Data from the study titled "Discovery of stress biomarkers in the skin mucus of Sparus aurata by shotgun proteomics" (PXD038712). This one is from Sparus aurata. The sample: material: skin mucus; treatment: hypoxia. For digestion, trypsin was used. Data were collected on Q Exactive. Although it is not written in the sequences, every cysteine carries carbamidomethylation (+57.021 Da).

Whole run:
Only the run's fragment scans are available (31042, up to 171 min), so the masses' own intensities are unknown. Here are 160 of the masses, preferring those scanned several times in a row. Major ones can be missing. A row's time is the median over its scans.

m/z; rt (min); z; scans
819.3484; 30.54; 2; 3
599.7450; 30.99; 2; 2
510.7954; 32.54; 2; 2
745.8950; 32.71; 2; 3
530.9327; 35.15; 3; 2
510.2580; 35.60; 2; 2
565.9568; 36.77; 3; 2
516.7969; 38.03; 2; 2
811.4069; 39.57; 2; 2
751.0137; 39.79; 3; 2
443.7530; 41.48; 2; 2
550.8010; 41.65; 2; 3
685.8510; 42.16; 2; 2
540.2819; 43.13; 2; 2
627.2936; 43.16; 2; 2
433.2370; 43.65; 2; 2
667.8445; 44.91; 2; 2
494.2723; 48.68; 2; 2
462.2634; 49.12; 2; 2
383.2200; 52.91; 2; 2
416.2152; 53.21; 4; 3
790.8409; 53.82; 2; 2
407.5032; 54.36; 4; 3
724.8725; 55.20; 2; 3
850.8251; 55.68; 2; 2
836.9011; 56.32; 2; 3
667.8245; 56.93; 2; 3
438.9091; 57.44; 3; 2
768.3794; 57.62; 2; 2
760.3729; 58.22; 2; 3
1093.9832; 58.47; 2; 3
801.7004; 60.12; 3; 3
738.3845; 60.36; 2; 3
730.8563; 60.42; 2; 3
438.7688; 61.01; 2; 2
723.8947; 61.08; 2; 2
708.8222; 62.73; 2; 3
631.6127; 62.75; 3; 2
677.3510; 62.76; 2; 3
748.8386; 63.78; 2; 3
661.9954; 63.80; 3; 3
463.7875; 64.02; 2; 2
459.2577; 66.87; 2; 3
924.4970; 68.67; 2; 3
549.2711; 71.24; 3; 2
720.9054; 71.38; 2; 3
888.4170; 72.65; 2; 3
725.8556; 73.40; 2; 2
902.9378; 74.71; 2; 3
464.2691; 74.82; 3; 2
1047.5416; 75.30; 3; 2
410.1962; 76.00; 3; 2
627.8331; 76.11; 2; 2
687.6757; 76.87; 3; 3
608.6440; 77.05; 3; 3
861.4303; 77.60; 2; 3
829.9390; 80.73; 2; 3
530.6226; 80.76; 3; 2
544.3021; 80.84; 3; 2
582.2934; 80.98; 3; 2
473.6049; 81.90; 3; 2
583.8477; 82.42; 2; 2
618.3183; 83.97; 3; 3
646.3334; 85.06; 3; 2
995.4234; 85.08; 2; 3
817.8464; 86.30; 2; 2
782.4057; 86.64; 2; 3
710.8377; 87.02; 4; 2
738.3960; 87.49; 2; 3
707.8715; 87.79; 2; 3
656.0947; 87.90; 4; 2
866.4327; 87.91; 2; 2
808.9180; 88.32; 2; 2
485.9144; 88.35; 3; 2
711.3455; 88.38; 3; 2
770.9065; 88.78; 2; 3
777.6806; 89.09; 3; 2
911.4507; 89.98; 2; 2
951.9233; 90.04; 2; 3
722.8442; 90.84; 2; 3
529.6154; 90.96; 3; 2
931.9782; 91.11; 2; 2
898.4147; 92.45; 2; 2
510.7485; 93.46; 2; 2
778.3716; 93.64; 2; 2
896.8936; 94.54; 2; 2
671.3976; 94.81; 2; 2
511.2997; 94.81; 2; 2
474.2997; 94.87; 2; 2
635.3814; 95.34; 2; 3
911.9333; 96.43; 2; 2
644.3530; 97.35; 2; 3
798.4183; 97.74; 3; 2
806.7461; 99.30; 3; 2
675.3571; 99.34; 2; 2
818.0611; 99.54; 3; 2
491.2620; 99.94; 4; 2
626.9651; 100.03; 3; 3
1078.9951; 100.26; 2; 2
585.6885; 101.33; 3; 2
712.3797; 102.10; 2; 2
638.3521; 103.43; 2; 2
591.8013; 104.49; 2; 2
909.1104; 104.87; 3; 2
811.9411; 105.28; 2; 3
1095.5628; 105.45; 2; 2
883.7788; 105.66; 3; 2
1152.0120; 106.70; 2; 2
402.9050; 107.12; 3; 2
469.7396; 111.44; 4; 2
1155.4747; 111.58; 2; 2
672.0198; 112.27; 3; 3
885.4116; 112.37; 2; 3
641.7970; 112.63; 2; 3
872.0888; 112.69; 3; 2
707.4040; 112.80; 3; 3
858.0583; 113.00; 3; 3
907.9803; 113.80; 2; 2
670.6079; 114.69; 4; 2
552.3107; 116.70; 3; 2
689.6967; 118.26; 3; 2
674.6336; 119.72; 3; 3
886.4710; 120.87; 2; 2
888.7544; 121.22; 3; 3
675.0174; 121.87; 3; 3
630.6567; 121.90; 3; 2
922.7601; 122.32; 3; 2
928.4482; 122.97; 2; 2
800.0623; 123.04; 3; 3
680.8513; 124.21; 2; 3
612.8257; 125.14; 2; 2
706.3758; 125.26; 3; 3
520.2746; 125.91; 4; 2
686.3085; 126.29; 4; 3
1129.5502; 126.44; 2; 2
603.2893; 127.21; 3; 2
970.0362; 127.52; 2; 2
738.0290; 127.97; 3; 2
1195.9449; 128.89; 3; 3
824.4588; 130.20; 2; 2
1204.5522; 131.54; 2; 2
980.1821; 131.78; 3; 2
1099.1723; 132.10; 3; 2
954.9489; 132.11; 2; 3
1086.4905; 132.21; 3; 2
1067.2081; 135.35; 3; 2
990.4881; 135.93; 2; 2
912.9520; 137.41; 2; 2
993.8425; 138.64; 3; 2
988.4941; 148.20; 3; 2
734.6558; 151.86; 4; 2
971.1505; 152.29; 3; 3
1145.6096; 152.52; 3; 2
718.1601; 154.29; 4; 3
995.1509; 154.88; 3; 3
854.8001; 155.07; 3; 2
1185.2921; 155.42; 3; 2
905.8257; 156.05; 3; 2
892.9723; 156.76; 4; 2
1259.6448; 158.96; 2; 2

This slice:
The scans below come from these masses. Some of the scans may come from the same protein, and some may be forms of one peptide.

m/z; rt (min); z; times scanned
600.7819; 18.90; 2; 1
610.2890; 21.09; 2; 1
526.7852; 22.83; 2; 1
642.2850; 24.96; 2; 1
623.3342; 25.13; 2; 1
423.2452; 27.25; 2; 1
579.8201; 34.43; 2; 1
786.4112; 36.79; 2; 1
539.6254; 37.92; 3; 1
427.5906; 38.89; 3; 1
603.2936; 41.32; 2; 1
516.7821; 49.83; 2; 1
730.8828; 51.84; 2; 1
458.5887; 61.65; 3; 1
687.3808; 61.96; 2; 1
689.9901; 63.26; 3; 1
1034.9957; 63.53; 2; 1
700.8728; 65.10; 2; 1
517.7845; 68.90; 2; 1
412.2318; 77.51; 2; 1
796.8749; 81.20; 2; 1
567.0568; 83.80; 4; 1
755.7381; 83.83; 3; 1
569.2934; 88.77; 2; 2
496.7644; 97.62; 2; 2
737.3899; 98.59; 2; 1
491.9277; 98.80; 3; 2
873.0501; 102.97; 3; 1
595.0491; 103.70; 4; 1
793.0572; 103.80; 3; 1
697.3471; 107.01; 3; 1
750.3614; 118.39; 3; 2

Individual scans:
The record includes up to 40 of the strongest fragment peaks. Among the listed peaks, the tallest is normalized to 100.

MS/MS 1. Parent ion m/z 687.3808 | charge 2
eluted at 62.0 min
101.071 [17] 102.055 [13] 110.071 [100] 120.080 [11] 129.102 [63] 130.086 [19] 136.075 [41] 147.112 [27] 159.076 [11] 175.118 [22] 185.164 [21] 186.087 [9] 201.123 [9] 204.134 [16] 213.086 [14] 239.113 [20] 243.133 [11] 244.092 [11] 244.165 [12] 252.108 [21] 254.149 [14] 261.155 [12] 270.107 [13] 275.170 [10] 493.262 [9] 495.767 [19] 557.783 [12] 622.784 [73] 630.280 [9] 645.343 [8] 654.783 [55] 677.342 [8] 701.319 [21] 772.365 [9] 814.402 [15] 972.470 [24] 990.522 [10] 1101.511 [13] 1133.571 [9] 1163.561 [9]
Interpreted peaks: y1 +K = 147.112, b2 +HN = 252.108, b8(2+) = 493.262, b9(2+) +E = 557.783, y1-H2O = 129.102, y1-NH3 = 130.086, imm Q = 101.071, imm E = 102.055, imm H = 110.071
Peptide call: HNIQLELHELK [fairly confident, 90%]

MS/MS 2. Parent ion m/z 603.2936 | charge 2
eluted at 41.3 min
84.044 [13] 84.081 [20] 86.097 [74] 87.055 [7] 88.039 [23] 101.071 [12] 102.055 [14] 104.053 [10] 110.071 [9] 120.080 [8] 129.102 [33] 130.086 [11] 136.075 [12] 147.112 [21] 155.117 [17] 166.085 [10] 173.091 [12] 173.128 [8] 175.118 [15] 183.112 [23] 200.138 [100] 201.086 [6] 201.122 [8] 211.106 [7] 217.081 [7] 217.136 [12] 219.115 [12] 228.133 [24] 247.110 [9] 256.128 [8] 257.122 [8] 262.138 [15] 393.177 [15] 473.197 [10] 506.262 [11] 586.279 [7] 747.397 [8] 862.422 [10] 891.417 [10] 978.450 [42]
Interpreted peaks: y1 +K = 147.112, y2 +D = 262.138, y3 +M = 393.177, y4 +I = 506.262, y7 +EQQ = 891.417, y8 +S = 978.450, b2 +NL = 228.133, y1-H2O = 129.102, y1-NH3 = 130.086, b2-NH3 = 211.106, a1 = 87.055, a2 = 200.138, internal LS-CO = 173.128, internal LS-H2O = 183.112, internal LS = 201.122, internal SE = 217.081, internal QQ = 257.122, internal SEQQ = 473.197, imm E-H2O = 84.044, imm K-NH3 = 84.081, imm L/I = 86.097, imm D = 88.039, imm Q = 101.071, imm E = 102.055, imm M = 104.053
Peptide call: NLSEQQIMDK [confident, 99%]

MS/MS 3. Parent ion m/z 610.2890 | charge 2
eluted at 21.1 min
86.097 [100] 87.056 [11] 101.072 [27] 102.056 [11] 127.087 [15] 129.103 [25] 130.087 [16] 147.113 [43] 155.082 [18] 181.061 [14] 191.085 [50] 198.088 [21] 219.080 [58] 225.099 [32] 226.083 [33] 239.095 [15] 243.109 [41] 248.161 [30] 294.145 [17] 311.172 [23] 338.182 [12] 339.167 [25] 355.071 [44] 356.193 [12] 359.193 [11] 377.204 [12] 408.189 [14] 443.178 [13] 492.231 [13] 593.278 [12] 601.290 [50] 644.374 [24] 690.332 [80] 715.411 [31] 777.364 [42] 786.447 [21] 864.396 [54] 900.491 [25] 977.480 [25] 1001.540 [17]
Interpreted peaks: y1 +K = 147.113, y2 +T = 248.161, y3 +E = 377.204, y4 +D = 492.231, y5 +T = 593.278, y6 +P = 690.332, y7 +S = 777.364, y8 +S = 864.396, y9 +L = 977.480, b2 +QN = 243.109, b3 +L = 356.193, y1-H2O = 129.103, y1-NH3 = 130.087, y3-H2O = 359.193, b2-H2O = 225.099, b2-NH3 = 226.083, b3-H2O = 338.182, b3-NH3 = 339.167, a1 = 101.072, precursor-H2O(2+) = 601.290, internal PTDE = 443.178, imm L/I = 86.097, imm N = 87.056, imm E = 102.056
Peptide call: QNLSSPTDETK [fairly confident, 90%]
Likely also present: M(ox)ATNAAAQNAIK/2 at m/z 610.31, with b2 = 219.080, y6 = 644.374, y7 = 715.411, y8 = 786.447, y9 = 900.491, y10 = 1001.540

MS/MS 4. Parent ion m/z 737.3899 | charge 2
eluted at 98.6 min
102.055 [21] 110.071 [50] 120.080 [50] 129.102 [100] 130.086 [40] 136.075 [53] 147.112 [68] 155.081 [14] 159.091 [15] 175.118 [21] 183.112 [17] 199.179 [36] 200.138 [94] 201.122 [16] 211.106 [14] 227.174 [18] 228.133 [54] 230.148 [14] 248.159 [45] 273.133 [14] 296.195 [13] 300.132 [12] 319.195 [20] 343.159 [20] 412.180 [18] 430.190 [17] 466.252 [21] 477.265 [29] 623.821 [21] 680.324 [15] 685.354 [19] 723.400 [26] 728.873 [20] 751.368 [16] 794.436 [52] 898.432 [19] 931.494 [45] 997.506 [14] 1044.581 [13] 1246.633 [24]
Interpreted peaks: y1 +K = 147.112, y2 +T = 248.159, y3 +A = 319.195, y5 +SA = 477.265, y7 +FV = 723.400, y8 +A = 794.436, y9 +H = 931.494, y9(2+) = 466.252, y10 +L = 1044.581, y12 +DS = 1246.633, y12(2+) = 623.821, b2 +NL = 228.133, b3 +D = 343.159, b4 +S = 430.190, b7 +LHA = 751.368, b8 +F = 898.432, b9 +V = 997.506, y1-H2O = 129.102, y1-NH3 = 130.086, y2-H2O = 230.148, b2-NH3 = 211.106, b4-H2O = 412.180, a2 = 200.138, precursor-NH3(2+) = 728.873, internal SL-H2O = 183.112, internal SL = 201.122, imm H = 110.071, imm F = 120.080
Peptide call: NLDSLHAFVSAATK [confident, 99%]

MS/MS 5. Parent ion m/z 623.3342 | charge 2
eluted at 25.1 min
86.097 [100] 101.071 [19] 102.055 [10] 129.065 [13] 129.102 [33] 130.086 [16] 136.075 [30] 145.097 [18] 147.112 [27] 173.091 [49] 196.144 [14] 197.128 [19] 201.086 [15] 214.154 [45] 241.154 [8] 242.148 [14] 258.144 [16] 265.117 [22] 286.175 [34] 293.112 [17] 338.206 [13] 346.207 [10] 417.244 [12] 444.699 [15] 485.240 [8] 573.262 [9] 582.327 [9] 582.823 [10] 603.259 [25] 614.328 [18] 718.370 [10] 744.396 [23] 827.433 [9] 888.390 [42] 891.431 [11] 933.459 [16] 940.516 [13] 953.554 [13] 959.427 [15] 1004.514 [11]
Interpreted peaks: y1 +K = 147.112, y3 +AQ = 346.207, y4 +A = 417.244, y7 +AQQ = 744.396, y8 +M(ox) = 891.431, y9 +L = 1004.514, b2 +QI = 242.148, y1-H2O = 129.102, y1-NH3 = 130.086, y2-NH3 = 258.144, y8-CH4SO = 827.433, y9-CH4SO = 940.516, b3-NH3 = 338.206, b4-NH3 = 485.240, a1 = 101.071, a2 = 214.154, precursor-H2O(2+) = 614.328, imm L/I = 86.097
Peptide call: QILM(ox)AQQAAQK [confident, 99%]
Likely also present: TAIAPSTPDDEK/2 at m/z 622.80, with b2 = 173.091, b3 = 286.175, y5 = 603.259, y8 = 888.390, y9 = 959.427

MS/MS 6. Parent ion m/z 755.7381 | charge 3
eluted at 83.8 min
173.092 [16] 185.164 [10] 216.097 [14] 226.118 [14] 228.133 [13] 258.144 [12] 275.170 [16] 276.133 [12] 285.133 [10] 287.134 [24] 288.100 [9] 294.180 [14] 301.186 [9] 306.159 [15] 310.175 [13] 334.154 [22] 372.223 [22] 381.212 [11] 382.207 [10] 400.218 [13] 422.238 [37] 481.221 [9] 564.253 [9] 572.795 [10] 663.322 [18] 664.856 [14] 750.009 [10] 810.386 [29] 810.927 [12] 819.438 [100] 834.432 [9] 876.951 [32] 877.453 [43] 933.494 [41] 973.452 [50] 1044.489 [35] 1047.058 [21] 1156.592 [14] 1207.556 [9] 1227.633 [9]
Interpreted peaks: y2 +YK = 310.175, y3 +A = 381.212, y7 = 834.432, y8 +V = 933.494, y14(2+) = 819.438, y15(2+) +D = 876.951, y19(2+) = 1047.058, b2 +AT = 173.092, b4 +GG = 287.134, b5 +I = 400.218, y14-NH3(2+) = 810.927, b5-H2O = 382.207, b17-H2O(2+) = 877.453, a5 = 372.223, internal TGG = 216.097, internal IN = 228.133
Peptide call: ATGGIIDPINSHRVPNEIAYK [fairly confident, 90%]

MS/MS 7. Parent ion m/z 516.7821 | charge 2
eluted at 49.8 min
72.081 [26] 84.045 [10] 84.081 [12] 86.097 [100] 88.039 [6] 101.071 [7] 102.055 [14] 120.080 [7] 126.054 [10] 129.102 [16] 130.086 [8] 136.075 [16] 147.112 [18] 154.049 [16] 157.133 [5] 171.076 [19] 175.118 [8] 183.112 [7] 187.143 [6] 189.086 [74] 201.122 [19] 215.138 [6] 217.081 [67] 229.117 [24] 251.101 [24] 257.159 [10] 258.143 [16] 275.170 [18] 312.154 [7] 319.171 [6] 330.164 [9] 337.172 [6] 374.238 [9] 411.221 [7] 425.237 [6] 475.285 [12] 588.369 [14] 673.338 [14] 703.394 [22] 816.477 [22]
Interpreted peaks: y1 +K = 147.112, y2 +Q = 275.170, y3 +V = 374.238, y4 +T = 475.285, y5 +L = 588.369, y6 +D = 703.394, y7 +L = 816.477, b2 +SE = 217.081, b3 +L = 330.164, y1-H2O = 129.102, y1-NH3 = 130.086, y2-H2O = 257.159, y2-NH3 = 258.143, b3-H2O = 312.154, a2 = 189.086, internal TV-H2O = 183.112, internal LT-CO = 187.143, internal TV = 201.122, internal LT = 215.138, internal LD = 229.117, imm V = 72.081, imm E-H2O = 84.045, imm K-NH3 = 84.081, imm L/I = 86.097, imm D = 88.039, imm Q = 101.071, imm E = 102.055
Peptide call: SELDLTVQK [confident, 99%]

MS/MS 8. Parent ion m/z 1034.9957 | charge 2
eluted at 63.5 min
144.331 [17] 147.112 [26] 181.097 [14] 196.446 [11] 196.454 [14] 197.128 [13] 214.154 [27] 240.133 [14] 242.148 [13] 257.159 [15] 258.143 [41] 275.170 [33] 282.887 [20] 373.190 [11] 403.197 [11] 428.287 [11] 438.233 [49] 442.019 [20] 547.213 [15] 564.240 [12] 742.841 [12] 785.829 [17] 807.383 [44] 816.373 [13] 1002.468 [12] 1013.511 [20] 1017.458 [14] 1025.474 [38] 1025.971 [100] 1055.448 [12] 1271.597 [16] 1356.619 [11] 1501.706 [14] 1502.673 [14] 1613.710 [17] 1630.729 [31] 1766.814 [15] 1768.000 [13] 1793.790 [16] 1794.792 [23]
Interpreted peaks: y1 +K = 147.112, y2 +Q = 275.170, y3 +Y = 438.233, y8 = 1055.448, b2 +QL = 242.148, b3 +M = 373.190, b8 = 1013.511, b10 +EE = 1271.597, b13 +TEE = 1630.729, b14 +Y = 1793.790, y2-H2O = 257.159, y2-NH3 = 258.143, b13-NH3 = 1613.710, a2 = 214.154, precursor-H2O(2+) = 1025.474, precursor-NH3(2+) = 1025.971, b14 13C = 1794.792
Peptide call: QLMQQRLDEETEEYQK at M+1 [fairly confident, 90%]

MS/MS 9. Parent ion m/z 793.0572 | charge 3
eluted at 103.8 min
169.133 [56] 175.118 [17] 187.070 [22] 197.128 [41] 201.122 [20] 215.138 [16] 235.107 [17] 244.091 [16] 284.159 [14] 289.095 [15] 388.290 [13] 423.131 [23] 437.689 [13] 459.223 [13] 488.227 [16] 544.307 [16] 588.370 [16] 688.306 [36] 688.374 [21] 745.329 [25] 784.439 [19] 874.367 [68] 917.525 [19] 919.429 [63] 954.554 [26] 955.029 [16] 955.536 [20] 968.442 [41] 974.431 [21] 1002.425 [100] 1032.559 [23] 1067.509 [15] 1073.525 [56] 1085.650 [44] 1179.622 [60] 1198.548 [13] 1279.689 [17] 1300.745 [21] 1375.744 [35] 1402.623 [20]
Interpreted peaks: y3 +LKK = 388.290, y5 +AE = 588.370, y8 +SLE = 917.525, y9 +D = 1032.559, y10 +F = 1179.622, y12 +PV = 1375.744, y12(2+) = 688.374, b4 = 488.227, b6 +AE = 688.306, b7 +G = 745.329, b8 +E = 874.367, b8(2+) = 437.689, b9 +Q = 1002.425, b11 +PV = 1198.548, a9 = 974.431, internal PV-CO = 169.133, internal EG = 187.070, internal PV = 197.128, internal SL = 201.122, internal PVFD = 459.223
Peptide call: MRAEAEGEQPVFDSLEAELKK [fairly confident, 90%]

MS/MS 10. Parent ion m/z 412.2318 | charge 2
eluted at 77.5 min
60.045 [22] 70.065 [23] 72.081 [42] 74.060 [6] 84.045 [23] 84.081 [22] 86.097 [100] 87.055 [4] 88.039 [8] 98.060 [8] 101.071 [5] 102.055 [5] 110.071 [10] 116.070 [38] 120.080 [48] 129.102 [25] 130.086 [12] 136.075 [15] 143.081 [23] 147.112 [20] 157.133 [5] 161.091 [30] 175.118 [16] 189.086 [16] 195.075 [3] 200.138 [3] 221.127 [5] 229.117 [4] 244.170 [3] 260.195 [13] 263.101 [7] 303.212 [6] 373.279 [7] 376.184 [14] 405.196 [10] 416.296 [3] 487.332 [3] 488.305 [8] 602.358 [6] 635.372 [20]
Interpreted peaks: y1 +K = 147.112, y2 +L = 260.195, y3 +L = 373.279, y4 +D = 488.305, y5 +F = 635.372, b2 +ST = 189.086, y1-H2O = 129.102, y1-NH3 = 130.086, a1 = 60.045, a2 = 161.091, internal DL = 229.117, internal FD = 263.101, internal FDL = 376.184, imm T = 74.060, imm K-NH3 = 84.081, imm L/I = 86.097, imm D = 88.039, imm F = 120.080
Peptide call: STFDLLK [confident, 99%]

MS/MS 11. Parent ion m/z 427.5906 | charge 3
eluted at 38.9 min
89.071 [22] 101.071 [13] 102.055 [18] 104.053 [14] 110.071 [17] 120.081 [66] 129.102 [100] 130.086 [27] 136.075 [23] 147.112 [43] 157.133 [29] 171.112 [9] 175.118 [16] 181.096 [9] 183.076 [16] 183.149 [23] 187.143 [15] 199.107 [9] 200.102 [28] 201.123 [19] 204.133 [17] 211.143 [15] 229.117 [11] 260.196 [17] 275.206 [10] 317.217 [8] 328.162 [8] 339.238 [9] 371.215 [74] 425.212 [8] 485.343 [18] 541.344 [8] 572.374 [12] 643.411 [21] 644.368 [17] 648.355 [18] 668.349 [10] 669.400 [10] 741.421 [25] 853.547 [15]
Interpreted peaks: y1 +K = 147.112, y2 +K = 275.206, y4 +PL = 485.343, y5 +S = 572.374, y6 +A = 643.411, y8 +PL = 853.547, b2 +AQ = 200.102, y1-H2O = 129.102, y1-NH3 = 130.086, b2-NH3 = 183.076, internal PLK = 339.238, imm Q = 101.071, imm E = 102.055
Peptide call: AQVEPLASPLKK [confident, 98%]

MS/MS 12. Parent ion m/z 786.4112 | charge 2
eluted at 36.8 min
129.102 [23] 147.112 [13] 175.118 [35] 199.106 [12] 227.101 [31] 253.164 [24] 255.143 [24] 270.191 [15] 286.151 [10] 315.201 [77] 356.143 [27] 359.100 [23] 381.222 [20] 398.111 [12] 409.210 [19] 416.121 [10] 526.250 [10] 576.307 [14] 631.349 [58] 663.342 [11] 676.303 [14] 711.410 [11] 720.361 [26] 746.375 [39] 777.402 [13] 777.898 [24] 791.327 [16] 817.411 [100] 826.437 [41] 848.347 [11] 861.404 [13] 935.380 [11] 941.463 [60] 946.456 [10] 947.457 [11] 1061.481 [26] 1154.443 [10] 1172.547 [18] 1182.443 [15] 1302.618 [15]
Interpreted peaks: y1 +R = 175.118, y5 = 631.349, y6 +D = 746.375, y7 +D = 861.404, y9 +AE = 1061.481, y11 +QI = 1302.618, b2 +LR = 270.191, b6 = 711.410, b7 +D = 826.437, b8 +D = 941.463, y2-NH3 = 286.151, b2-NH3 = 253.164, b3-NH3 = 381.222, precursor-H2O(2+) = 777.402, precursor-NH3(2+) = 777.898
Peptide call: LRQIAEDDLSQQR [confident, 99%]

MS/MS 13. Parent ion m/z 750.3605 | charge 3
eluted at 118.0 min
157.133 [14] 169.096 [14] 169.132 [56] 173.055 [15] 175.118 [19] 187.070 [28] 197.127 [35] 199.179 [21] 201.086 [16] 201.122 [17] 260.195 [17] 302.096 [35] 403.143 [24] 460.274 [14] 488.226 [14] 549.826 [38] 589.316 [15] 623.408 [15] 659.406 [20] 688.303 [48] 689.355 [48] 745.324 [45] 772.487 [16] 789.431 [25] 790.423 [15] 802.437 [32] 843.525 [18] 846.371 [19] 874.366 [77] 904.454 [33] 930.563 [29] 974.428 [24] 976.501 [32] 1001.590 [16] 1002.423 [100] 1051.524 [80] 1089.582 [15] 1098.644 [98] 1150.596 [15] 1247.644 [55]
Compared with scan 9, this peptide measures about 128.09 Da lighter. Recurring here: that scan's b4, b6, b7, b8 and b9. Shifted by that mass: scan 9's y3 to 260.195 (y2 here), y5 to 460.274 (y4 here), y8 to 789.431 (y7 here), y9 to 904.454 (y8 here), y10 to 1051.524 (y9 here).
Interpreted peaks: y2 +LK = 260.195, y4 +AE = 460.274, y5 +E = 589.316, y7 +SL = 789.431, y8 +D = 904.454, y9 +F = 1051.524, y10 +V = 1150.596, y11 +P = 1247.644, b4 = 488.226, b6 +AE = 688.303, b7 +G = 745.324, b8 +E = 874.366, b9 +Q = 1002.423, a8 = 846.371, a9 = 974.428, internal PV-CO = 169.132, internal EG = 187.070, internal PV = 197.127, internal AE = 201.086, internal SL = 201.122
Peptide call: MRAEAEGEQPVFDSLEAELK [confident, 99%]

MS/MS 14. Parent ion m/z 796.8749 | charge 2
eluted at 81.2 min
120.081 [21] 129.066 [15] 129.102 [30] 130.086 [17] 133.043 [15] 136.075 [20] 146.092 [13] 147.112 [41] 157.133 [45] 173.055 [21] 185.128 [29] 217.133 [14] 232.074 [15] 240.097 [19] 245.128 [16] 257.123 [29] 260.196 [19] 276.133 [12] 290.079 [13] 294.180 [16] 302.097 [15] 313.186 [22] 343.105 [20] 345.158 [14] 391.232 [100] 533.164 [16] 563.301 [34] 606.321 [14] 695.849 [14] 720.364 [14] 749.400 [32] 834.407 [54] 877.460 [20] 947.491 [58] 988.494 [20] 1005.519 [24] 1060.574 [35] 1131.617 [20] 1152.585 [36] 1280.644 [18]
Interpreted peaks: y1 +K = 147.112, y2 +F = 294.180, y3 +P = 391.232, y5 +SQ = 606.321, y6 +N = 720.364, y7 +N = 834.407, y8 +L = 947.491, y9 +L = 1060.574, y10 +A = 1131.617, b2 +GD = 173.055, b3 +E = 302.097, b5 +CA = 533.164, y1-H2O = 129.102, y1-NH3 = 130.086, internal PF-CO = 217.133, internal CA = 232.074, internal PF = 245.128, internal EC = 290.079, internal CAL = 345.158, imm F = 120.081, imm C(cam) = 133.043
Peptide call: GDECALLNNSQPFK [confident, 99%]
Likely also present: ALQQFQQSVSSELK/2 at m/z 796.92, with b2 = 185.128, y2 = 260.196, b3 = 313.186, y5 = 563.301, y7 = 749.400, y8 = 877.460, y9 = 1005.519, y10 = 1152.585, y11 = 1280.644

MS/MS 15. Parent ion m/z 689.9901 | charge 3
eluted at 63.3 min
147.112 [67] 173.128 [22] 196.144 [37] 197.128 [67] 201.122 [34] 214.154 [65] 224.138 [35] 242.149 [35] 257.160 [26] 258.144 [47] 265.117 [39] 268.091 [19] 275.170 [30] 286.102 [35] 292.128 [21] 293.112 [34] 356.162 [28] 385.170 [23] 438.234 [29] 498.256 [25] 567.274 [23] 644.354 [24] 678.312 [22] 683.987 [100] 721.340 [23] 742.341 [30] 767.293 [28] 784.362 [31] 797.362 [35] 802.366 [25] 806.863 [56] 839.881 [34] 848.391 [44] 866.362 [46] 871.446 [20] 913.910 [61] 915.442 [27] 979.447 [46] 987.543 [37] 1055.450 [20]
Interpreted peaks: y1 +K = 147.112, y2 +Q = 275.170, y3 +Y = 438.234, y4 +E = 567.274, y6 +TE = 797.362, y8 +EE = 1055.450, y12(2+) = 784.362, y13(2+) +Q = 848.391, y14(2+) +M = 913.910, b2 +QL = 242.149, y2-H2O = 257.160, y2-NH3 = 258.144, y5-H2O = 678.312, y13-NH3(2+) = 839.881, b2-H2O = 224.138, b3-NH3 = 356.162, b8-H2O(2+) = 498.256, b12-H2O(2+) = 742.341, b13-H2O(2+) = 806.863, a2 = 214.154, precursor-H2O(3+) = 683.987, internal EY-CO = 265.117, internal YQ = 292.128, internal EY = 293.112
Peptide call: QLMQQRLDEETEEYQK [confident, 99%]

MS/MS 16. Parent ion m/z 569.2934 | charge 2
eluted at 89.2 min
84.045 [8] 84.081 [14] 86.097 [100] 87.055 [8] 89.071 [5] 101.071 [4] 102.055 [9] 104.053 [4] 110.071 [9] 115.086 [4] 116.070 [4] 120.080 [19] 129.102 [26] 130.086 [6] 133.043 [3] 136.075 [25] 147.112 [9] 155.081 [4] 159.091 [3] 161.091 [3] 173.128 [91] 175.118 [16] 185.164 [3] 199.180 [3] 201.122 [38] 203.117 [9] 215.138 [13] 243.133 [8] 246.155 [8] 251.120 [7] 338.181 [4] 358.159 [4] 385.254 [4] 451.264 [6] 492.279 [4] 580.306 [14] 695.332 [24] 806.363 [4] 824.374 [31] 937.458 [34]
Interpreted peaks: y1 +R = 175.118, y2 +Y = 338.181, y3 +L = 451.264, y4 +E = 580.306, y5 +D = 695.332, y6 +E = 824.374, y7 +L = 937.458, b2 +SL = 201.122, y6-H2O = 806.363, a2 = 173.128, internal LE-CO = 215.138, internal LE = 243.133, internal LED = 358.159, imm E-H2O = 84.045, imm L/I = 86.097, imm E = 102.055, imm Y = 136.075
Peptide call: SLLEDELYR [confident, 99%]

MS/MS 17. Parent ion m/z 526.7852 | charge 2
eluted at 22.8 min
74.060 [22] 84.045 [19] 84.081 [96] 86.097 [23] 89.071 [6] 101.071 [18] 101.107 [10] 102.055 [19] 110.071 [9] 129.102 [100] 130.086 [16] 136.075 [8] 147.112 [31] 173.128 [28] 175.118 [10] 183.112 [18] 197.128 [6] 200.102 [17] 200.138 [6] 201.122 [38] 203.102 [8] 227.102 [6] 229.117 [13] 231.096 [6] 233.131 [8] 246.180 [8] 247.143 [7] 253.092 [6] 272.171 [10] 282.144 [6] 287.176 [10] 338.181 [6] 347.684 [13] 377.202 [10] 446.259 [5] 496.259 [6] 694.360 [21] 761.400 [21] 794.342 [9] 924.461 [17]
Interpreted peaks: y1 +K = 147.112, y2 +V = 246.180, y4 +EA = 446.259, y7 +TVD = 761.400, y8 +Y = 924.461, y1-H2O = 129.102, y1-NH3 = 130.086, a1 = 101.107, imm T = 74.060, imm E-H2O = 84.045, imm K-NH3 = 84.081, imm E = 102.055, imm Y = 136.075
Peptide call: KYTVDEAVK [confident, 99%]

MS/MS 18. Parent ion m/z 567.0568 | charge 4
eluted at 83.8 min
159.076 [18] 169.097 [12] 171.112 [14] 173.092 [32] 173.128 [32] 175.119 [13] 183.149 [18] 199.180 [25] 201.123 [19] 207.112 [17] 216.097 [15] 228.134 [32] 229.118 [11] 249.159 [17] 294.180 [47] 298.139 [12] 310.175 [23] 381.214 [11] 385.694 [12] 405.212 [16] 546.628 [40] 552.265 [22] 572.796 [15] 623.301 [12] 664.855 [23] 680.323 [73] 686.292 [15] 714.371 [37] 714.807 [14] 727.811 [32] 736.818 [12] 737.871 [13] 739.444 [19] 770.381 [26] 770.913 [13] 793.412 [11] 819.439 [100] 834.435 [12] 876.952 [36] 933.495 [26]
Same neutral mass as scan 6, at another charge and at about the same time. Recurring here: scan 6's b2, y2, y3, y7, y8, y14(2+) and y15(2+).
Interpreted peaks: y2 +YK = 310.175, y3 +A = 381.214, y7 = 834.435, y8 +V = 933.495, y12(2+) = 714.371, y13(2+) +I = 770.913, y14(2+) +P = 819.439, y14(3+) = 546.628, y15(2+) +D = 876.952, b2 +AT = 173.092, internal TGG = 216.097, internal GGI = 228.134
Peptide call: ATGGIIDPINSHRVPNEIAYK [fairly confident, 90%]
Likely also present: ASFNHFDRDHSGTLGAEEFK/4 at m/z 567.01, with b2 = 159.076, y2 = 294.180, y4 = 552.265, y5 = 623.301, y6 = 680.323, y7 = 793.412

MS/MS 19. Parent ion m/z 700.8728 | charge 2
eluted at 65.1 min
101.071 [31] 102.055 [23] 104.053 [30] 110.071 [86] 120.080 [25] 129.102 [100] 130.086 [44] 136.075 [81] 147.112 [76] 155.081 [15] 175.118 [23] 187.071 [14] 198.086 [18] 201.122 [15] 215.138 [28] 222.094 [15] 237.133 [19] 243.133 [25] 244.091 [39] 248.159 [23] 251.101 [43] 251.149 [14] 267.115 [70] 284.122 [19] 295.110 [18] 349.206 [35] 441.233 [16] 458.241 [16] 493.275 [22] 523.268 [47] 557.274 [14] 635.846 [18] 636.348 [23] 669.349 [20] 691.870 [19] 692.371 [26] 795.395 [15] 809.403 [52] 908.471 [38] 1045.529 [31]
Interpreted peaks: y1 +K = 147.112, y2 +T = 248.159, y3 +T = 349.206, y7 = 809.403, y8 +V = 908.471, y9 +H = 1045.529, y9(2+) = 523.268, y11(2+) +LI = 636.348, b2 +EL = 243.133, b4 +IH = 493.275, y1-H2O = 129.102, y1-NH3 = 130.086, a1 = 102.055, a2 = 215.138, precursor-H2O(2+) = 691.870, internal VT = 201.122, internal HV = 237.133, internal IH = 251.149, imm M = 104.053, imm H = 110.071, precursor-H2O(2+) 13C = 692.371
Peptide call: ELIHVTMVETTK [fairly confident, 90%]

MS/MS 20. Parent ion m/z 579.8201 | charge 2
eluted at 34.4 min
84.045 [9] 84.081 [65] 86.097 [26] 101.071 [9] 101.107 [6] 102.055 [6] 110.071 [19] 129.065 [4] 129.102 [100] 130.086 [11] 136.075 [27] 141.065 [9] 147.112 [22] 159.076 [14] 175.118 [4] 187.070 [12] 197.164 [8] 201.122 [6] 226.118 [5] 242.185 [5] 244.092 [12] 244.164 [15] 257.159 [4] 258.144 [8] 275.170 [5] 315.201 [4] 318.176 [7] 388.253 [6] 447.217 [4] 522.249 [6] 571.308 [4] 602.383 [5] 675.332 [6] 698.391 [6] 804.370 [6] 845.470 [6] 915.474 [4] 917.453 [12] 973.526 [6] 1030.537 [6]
Interpreted peaks: y1 +K = 147.112, y3 +GN = 318.176, y4 +E = 447.217, y6 +EV = 675.332, y7 +E = 804.370, y8 +L = 917.453, y9 +L = 1030.537, b2 +KL = 242.185, y1-H2O = 129.102, y1-NH3 = 130.086, a1 = 101.107, precursor-NH3(2+) = 571.308, imm E-H2O = 84.045, imm K-NH3 = 84.081, imm L/I = 86.097, imm E = 102.055
Peptide call: KLLEEVEGNK [confident, 99%]
Likely also present: GEGADQTLLQK/2 at m/z 580.30, with b2 = 187.070, b3 = 244.092, y2 = 275.170, y3 = 388.253, y5 = 602.383, y7 = 845.470, y9 = 973.526

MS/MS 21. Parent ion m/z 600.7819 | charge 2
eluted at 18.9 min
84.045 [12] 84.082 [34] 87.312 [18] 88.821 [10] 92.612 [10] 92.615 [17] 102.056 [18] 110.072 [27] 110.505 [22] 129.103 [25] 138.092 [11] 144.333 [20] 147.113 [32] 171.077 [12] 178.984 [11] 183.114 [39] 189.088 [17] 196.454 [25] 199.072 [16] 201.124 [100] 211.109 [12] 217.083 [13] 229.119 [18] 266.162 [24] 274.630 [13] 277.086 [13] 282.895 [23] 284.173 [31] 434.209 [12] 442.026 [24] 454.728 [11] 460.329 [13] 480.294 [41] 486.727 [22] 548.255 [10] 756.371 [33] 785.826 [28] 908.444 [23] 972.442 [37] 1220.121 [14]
Interpreted peaks: y1 +K = 147.113, y2 +H = 284.173, y4 +PV = 480.294, y6 +M(ox)E = 756.371, y8 +SE = 972.442, y8(2+) = 486.727, b2 +EV = 229.119, y1-H2O = 129.103, y2-H2O = 266.162, y7-H2O(2+) = 434.209, y8-CH4SO = 908.444, y8-CH4SO(2+) = 454.728, b2-H2O = 211.109, a1 = 102.056, a2 = 201.124, internal SE-CO = 189.088, internal SE-H2O = 199.072, internal SE = 217.083, internal EM(ox) = 277.086, imm E-H2O = 84.045, imm K-NH3 = 84.082, imm H = 110.072
Peptide call: EVSEM(ox)EPVHK [confident, 99%]

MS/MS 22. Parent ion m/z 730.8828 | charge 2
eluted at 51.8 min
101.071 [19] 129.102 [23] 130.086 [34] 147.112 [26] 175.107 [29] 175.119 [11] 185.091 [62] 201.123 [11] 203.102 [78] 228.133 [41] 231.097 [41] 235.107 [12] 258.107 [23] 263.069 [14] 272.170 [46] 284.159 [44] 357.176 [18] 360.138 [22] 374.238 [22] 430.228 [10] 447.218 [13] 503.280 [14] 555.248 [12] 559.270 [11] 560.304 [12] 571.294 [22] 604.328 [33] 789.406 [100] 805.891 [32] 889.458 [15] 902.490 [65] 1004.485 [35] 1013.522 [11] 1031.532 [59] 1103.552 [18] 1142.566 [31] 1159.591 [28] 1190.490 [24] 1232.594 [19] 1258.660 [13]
Interpreted peaks: y1 +K = 147.112, y3 +NL = 374.238, y4 +E = 503.280, y5 +T = 604.328, y7 +GQ = 789.406, y8 +L = 902.490, y9 +E = 1031.532, y10 +Q = 1159.591, y11 +V = 1258.660, b2 +TT = 203.102, b4 +VQ = 430.228, b5 +E = 559.270, y1-H2O = 129.102, y1-NH3 = 130.086, y9-H2O = 1013.522, y10-NH3 = 1142.566, y10-H2O(2+) = 571.294, b2-H2O = 185.091, b3-H2O = 284.159, a2 = 175.107, internal TV = 201.123, internal VQ = 228.133, internal QE = 258.107, internal VQE = 357.176, imm Q = 101.071
Peptide call: TTVQELGQTENLK [confident, 99%]
Likely also present: TEEVDSEIIQGDK/2 at m/z 731.85, with b2 = 231.097, b3 = 360.138, y4 = 447.218, y5 = 560.304, y8 = 889.458, y9 = 1004.485, y10 = 1103.552, y11 = 1232.594

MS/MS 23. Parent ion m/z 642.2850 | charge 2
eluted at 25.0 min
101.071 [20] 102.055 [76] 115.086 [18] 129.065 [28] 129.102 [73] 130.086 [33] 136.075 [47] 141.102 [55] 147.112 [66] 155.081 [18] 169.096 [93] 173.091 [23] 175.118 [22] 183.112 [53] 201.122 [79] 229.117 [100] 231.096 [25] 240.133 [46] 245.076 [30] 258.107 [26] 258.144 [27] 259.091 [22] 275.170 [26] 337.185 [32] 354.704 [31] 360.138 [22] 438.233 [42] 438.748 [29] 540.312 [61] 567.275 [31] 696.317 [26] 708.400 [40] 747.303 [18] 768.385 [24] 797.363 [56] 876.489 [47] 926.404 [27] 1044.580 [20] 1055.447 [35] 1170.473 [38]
Relative to scan 15, the neutral mass is about 784.39 Da lighter. Recurring here: scan 15's y1, y2, y3, y4, y6 and y8.
Interpreted peaks: y1 +K = 147.112, y2 +Q = 275.170, y3 +Y = 438.233, y4 +E = 567.275, y5 +E = 696.317, y6 +T = 797.363, y7 +E = 926.404, y8 +E = 1055.447, y9 +D = 1170.473, b2 +LD = 229.117, y1-H2O = 129.102, y1-NH3 = 130.086, y2-NH3 = 258.144, a2 = 201.122, internal ET = 231.096, internal DE = 245.076, internal EE = 259.091, internal EET = 360.138, imm Q = 101.071, imm E = 102.055, imm Y = 136.075
Peptide call: LDEETEEYQK [confident, 99%]

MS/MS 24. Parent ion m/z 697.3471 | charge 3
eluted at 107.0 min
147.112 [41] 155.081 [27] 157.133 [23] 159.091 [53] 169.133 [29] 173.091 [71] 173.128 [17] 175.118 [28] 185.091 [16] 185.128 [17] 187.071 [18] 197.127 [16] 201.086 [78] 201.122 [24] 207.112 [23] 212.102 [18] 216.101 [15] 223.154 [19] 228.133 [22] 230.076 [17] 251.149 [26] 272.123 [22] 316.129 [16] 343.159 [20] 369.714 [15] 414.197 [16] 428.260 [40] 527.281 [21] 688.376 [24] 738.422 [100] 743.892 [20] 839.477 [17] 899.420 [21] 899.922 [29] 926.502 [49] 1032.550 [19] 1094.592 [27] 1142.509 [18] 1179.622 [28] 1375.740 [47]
Compared with scan 9, this peptide measures about 287.13 Da lighter. The peaks in common include scan 9's y9, y10, y12 and y12(2+).
Interpreted peaks: y1 +K = 147.112, y9 = 1032.550, y10 +F = 1179.622, y12 +PV = 1375.740, y12(2+) = 688.376, b2 +AE = 201.086, b3 +A = 272.123, y13-NH3(2+) = 743.892, a2 = 173.091
Peptide call: AEAEGEQPVFDSLEAELKK [fairly confident, 90%]
Likely also present: ALDNILNDQPASTPNVPGVR/3 at m/z 697.70, with y1 = 175.118, b2 = 185.128, b4 = 414.197, y4 = 428.260, b5 = 527.281, y7 = 738.422, y9 = 926.502, y11 = 1094.592

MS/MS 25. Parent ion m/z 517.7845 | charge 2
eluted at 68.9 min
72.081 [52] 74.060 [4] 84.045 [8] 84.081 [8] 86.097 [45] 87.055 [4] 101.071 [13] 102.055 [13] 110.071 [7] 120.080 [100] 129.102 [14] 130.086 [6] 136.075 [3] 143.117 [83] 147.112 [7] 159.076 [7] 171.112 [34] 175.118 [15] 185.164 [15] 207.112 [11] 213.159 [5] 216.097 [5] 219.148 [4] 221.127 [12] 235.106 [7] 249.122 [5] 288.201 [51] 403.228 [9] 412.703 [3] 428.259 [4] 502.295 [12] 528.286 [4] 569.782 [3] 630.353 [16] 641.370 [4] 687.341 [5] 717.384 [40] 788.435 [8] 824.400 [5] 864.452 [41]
Interpreted peaks: y1 +R = 175.118, y2 +L = 288.201, y3 +D = 403.228, y4 +V = 502.295, y5 +Q = 630.353, y6 +S = 717.384, y7 +F = 864.452, b2 +AV = 171.112, a2 = 143.117, internal FS-CO = 207.112, internal SQ = 216.097, internal FS = 235.106, imm V = 72.081, imm Q-NH3 = 84.045, imm L/I = 86.097, imm Q = 101.071, imm F = 120.080
Peptide call: AVFSQVDLR [confident, 99%]

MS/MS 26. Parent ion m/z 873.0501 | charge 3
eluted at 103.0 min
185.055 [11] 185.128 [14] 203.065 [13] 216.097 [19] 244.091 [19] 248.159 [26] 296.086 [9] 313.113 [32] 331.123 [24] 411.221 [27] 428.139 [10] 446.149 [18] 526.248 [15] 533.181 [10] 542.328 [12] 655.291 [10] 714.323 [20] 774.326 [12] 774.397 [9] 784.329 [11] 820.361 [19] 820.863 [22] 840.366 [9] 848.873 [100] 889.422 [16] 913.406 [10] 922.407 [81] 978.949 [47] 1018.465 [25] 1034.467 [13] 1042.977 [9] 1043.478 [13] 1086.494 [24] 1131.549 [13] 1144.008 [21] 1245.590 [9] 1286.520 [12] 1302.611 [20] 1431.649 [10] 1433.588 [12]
Interpreted peaks: y2 +TK = 248.159, y3 +Y = 411.221, y4 +D = 526.248, y5 +E = 655.291, y6 +E = 784.329, y11(2+) = 714.323, y13(2+) +PD = 820.361, y14(2+) +G = 848.873, y15(2+) +F = 922.407, y16(2+) +L = 978.949, y17(2+) +Q = 1042.977, y18(2+) +S = 1086.494, y19(2+) +D = 1144.008, b2 +DS = 203.065, b3 +Q = 331.123, b4 +D = 446.149, b5 +S = 533.181, b7 +QL = 774.326, y14-NH3(2+) = 840.366, y15-H2O(2+) = 913.406, y17-NH3(2+) = 1034.467, b2-H2O = 185.055, b3-H2O = 313.113, b4-H2O = 428.139, internal SQ = 216.097, internal QD = 244.091, y13(2+) 13C = 820.863, y17(2+) 13C = 1043.478
Peptide call: DSQDSQLFGPDDRMQIEEDYTK [confident, 99%]

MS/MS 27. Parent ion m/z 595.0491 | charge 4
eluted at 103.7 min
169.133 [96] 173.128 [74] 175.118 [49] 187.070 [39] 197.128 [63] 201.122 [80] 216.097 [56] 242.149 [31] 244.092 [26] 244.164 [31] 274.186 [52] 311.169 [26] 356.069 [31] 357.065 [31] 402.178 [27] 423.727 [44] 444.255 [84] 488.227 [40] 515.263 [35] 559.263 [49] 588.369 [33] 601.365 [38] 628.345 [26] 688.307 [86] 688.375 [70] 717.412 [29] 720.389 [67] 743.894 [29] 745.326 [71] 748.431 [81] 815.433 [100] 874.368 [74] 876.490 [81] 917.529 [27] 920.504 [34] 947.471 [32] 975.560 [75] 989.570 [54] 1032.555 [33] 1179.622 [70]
The same neutral mass as scan 9, in a different charge state and at about the same time. Shared peaks include that scan's b6, b7, b8, y5, y8, y9, y10 and y12(2+).
Interpreted peaks: y5 = 588.369, y6 +E = 717.412, y8 +SL = 917.529, y9 +D = 1032.555, y10 +F = 1179.622, y12(2+) +PV = 688.375, b4 = 488.227, b5 +A = 559.263, b6 +E = 688.307, b7 +G = 745.326, b8 +E = 874.368, y13-NH3(2+) = 743.894
Peptide call: MRAEAEGEQPVFDSLEAELKK [confident, 99%]

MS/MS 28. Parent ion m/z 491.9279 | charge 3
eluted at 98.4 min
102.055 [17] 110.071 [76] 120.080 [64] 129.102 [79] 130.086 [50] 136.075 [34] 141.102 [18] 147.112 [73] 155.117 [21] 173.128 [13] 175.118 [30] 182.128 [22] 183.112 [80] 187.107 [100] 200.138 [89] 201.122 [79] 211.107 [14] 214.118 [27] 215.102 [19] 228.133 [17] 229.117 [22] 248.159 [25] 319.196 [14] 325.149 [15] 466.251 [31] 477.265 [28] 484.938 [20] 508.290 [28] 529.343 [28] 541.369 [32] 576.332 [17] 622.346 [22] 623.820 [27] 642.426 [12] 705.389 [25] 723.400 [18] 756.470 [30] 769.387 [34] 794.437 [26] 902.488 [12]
Same neutral mass as scan 4, at another charge and at about the same time. Recurring here: scan 4's y1, y2, y3, y5, y7, y8, y9(2+) and y12(2+).
Interpreted peaks: y1 +K = 147.112, y2 +T = 248.159, y3 +A = 319.196, y5 +SA = 477.265, y6 +V = 576.332, y7 +F = 723.400, y8 +A = 794.437, y9(2+) +H = 466.251, y12(2+) +DSL = 623.820, b2 +NL = 228.133, y1-H2O = 129.102, y1-NH3 = 130.086, y4-NH3(2+) = 187.107, y7-H2O = 705.389, b2-NH3 = 211.107, b3-H2O = 325.149, a2 = 200.138, internal SL-CO = 173.128, internal SL-H2O = 183.112, internal SL = 201.122, internal LD = 229.117, imm H = 110.071, imm F = 120.080
Peptide call: NLDSLHAFVSAATK [confident, 99%]

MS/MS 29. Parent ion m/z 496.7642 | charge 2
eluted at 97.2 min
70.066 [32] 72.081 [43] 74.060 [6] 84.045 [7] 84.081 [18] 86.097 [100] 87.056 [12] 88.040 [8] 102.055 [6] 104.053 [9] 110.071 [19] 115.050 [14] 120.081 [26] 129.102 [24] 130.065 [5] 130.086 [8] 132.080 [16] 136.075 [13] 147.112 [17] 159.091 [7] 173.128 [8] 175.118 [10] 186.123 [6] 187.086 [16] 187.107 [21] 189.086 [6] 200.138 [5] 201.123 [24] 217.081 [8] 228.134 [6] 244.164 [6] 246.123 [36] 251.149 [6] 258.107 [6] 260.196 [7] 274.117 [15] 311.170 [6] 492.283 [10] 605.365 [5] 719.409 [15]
Interpreted peaks: y1 +K = 147.112, y2 +L = 260.196, y4 +TM = 492.283, y5 +I = 605.365, y6 +N = 719.409, b2 +SW = 274.117, y1-H2O = 129.102, y1-NH3 = 130.086, a2 = 246.123, imm T = 74.060, imm K-NH3 = 84.081, imm L/I = 86.097, imm N = 87.056, imm M = 104.053, imm W = 159.091
Peptide call: SWNITMLK [confident, 99%]

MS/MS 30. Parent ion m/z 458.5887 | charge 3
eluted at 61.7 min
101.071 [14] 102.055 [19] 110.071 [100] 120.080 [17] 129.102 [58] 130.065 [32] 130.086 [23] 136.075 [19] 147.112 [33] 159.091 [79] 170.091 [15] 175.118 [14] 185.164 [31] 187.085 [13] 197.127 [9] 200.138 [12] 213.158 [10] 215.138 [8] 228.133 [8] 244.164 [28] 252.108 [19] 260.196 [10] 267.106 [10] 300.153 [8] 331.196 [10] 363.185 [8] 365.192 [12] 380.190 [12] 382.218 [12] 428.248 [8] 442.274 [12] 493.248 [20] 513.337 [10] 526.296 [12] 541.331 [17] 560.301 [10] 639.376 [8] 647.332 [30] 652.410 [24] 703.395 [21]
Interpreted peaks: y1 +K = 147.112, y2 +L = 260.196, y4 +HE = 526.296, y5 +L = 639.376, b2 +HN = 252.108, b3 +I = 365.192, b4 +Q = 493.248, y1-H2O = 129.102, y1-NH3 = 130.086, internal ELH = 380.190, imm Q = 101.071, imm E = 102.055, imm H = 110.071
Peptide call: HNIQLELHELK [confident, 99%]

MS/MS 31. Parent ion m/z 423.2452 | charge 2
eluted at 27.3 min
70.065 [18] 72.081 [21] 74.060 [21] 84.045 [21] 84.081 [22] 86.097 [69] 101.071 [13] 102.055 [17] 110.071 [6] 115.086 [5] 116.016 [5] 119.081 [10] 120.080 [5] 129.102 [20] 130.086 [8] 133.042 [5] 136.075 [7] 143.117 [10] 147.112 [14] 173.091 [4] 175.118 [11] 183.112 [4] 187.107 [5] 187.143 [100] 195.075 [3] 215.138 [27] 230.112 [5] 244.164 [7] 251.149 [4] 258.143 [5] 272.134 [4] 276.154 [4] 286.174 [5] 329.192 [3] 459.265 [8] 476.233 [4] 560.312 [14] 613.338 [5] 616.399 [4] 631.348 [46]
Interpreted peaks: y1 +R = 175.118, y4 +GLN = 459.265, y5 +T = 560.312, y6 +A = 631.348, b2 +TL = 215.138, b3 +A = 286.174, y2-NH3 = 272.134, y6-H2O = 613.338, a1 = 74.060, a2 = 187.143, internal AT = 173.091, internal ATG = 230.112, imm L/I = 86.097
Peptide call: TLATGLNR [confident, 99%]

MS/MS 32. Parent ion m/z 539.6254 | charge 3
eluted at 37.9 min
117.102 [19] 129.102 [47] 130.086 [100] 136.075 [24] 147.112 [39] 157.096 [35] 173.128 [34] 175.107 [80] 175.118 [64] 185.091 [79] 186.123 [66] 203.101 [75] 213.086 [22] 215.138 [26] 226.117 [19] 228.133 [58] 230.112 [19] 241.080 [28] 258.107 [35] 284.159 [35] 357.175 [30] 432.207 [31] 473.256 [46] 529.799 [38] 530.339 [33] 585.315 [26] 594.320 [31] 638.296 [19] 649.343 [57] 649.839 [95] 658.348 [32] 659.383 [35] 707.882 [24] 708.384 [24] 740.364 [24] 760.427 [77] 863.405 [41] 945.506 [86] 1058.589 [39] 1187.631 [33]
Compared with scan 22, the neutral mass is about 156.10 Da heavier. The peaks in common include that scan's b2. Moved by the same mass: scan 22's y3 to 530.339 (y4 here), y4 to 659.383 (y5 here), y5 to 760.427 (y6 here), y7 to 945.506 (y8 here), y8 to 1058.589 (y9 here).
Interpreted peaks: y1 +R = 175.118, y4 +NLK = 530.339, y5 +E = 659.383, y6 +T = 760.427, y8 +GQ = 945.506, y8(2+) = 473.256, y9 +L = 1058.589, y9(2+) = 529.799, y10 +E = 1187.631, y10(2+) = 594.320, y11(2+) +Q = 658.348, y12(2+) +V = 707.882, b2 +TT = 203.101, y10-H2O(2+) = 585.315, y11-H2O(2+) = 649.343, y11-NH3(2+) = 649.839, b2-H2O = 185.091, b3-H2O = 284.159, a2 = 175.107, internal VQ = 228.133, internal QT = 230.112, internal QE = 258.107, internal VQE = 357.175, y12(2+) 13C = 708.384
Peptide call: TTVQELGQTENLKR [confident, 99%]

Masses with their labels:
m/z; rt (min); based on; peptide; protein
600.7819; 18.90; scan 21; EVSEM(ox)EPVHK; Plectin b (A0A671WSJ2)
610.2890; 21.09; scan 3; QNLSSPTDETK; Plectin b (A0A671WSJ2)
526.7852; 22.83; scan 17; KYTVDEAVK; Plectin b (A0A671WSJ2)
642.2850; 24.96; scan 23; LDEETEEYQK; Plectin b (A0A671WSJ2)
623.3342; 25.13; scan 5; QILM(ox)AQQAAQK; Plectin b (A0A671WSJ2)
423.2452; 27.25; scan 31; TLATGLNR; Plectin b (A0A671WSJ2)
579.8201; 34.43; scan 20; KLLEEVEGNK; Plectin b (A0A671WSJ2)
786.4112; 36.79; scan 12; LRQIAEDDLSQQR; Plectin b (A0A671WSJ2)
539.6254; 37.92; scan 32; TTVQELGQTENLKR; Plectin b (A0A671WSJ2)
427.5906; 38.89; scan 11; AQVEPLASPLKK; Plectin b (A0A671WSJ2)
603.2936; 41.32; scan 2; NLSEQQIMDK; Plectin b (A0A671WSJ2)
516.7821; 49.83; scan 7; SELDLTVQK; Plectin b (A0A671WSJ2)
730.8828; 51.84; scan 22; TTVQELGQTENLK; Plectin b (A0A671WSJ2)
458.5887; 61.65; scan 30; HNIQLELHELK; Plectin b (A0A671WSJ2)
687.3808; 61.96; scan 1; HNIQLELHELK; Plectin b (A0A671WSJ2)
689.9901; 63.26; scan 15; QLMQQRLDEETEEYQK; Plectin b (A0A671WSJ2)
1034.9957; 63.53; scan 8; QLMQQRLDEETEEYQK at M+1; Plectin b (A0A671WSJ2)
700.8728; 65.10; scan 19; ELIHVTMVETTK; Plectin b (A0A671WSJ2)
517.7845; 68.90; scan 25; AVFSQVDLR; Plectin b (A0A671WSJ2)
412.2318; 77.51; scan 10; STFDLLK; Plectin b (A0A671WSJ2)
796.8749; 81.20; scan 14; GDECALLNNSQPFK; Plectin b (A0A671WSJ2)
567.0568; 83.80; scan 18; ATGGIIDPINSHRVPNEIAYK; Plectin b (A0A671WSJ2)
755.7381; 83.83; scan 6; ATGGIIDPINSHRVPNEIAYK; Plectin b (A0A671WSJ2)
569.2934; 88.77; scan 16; SLLEDELYR; Plectin b (A0A671WSJ2)
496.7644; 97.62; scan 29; SWNITMLK; a variant or close relative of Plectin b (A0A671WSJ2)
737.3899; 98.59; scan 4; NLDSLHAFVSAATK; Plectin b (A0A671WSJ2)
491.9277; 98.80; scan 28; NLDSLHAFVSAATK; Plectin b (A0A671WSJ2)
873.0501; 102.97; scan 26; DSQDSQLFGPDDRMQIEEDYTK; Plectin b (A0A671WSJ2)
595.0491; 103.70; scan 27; MRAEAEGEQPVFDSLEAELKK; Plectin b (A0A671WSJ2)
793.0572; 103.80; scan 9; MRAEAEGEQPVFDSLEAELKK; Plectin b (A0A671WSJ2)
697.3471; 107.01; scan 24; AEAEGEQPVFDSLEAELKK; Plectin b (A0A671WSJ2)
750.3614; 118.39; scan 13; MRAEAEGEQPVFDSLEAELK; Plectin b (A0A671WSJ2)

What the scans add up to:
- Scans 1, 2, 3, 4, 5, 6, 7, 8, 9, 10, 11, 12, 13, 14, 15, 16, 17, 18, 19, 20, 21, 22, 23, 24, 25, 26, 27, 28, 29, 30, 31 and 32: 27 peptides of Plectin b (LOC115567390, A0A671WSJ2) or of its close relatives.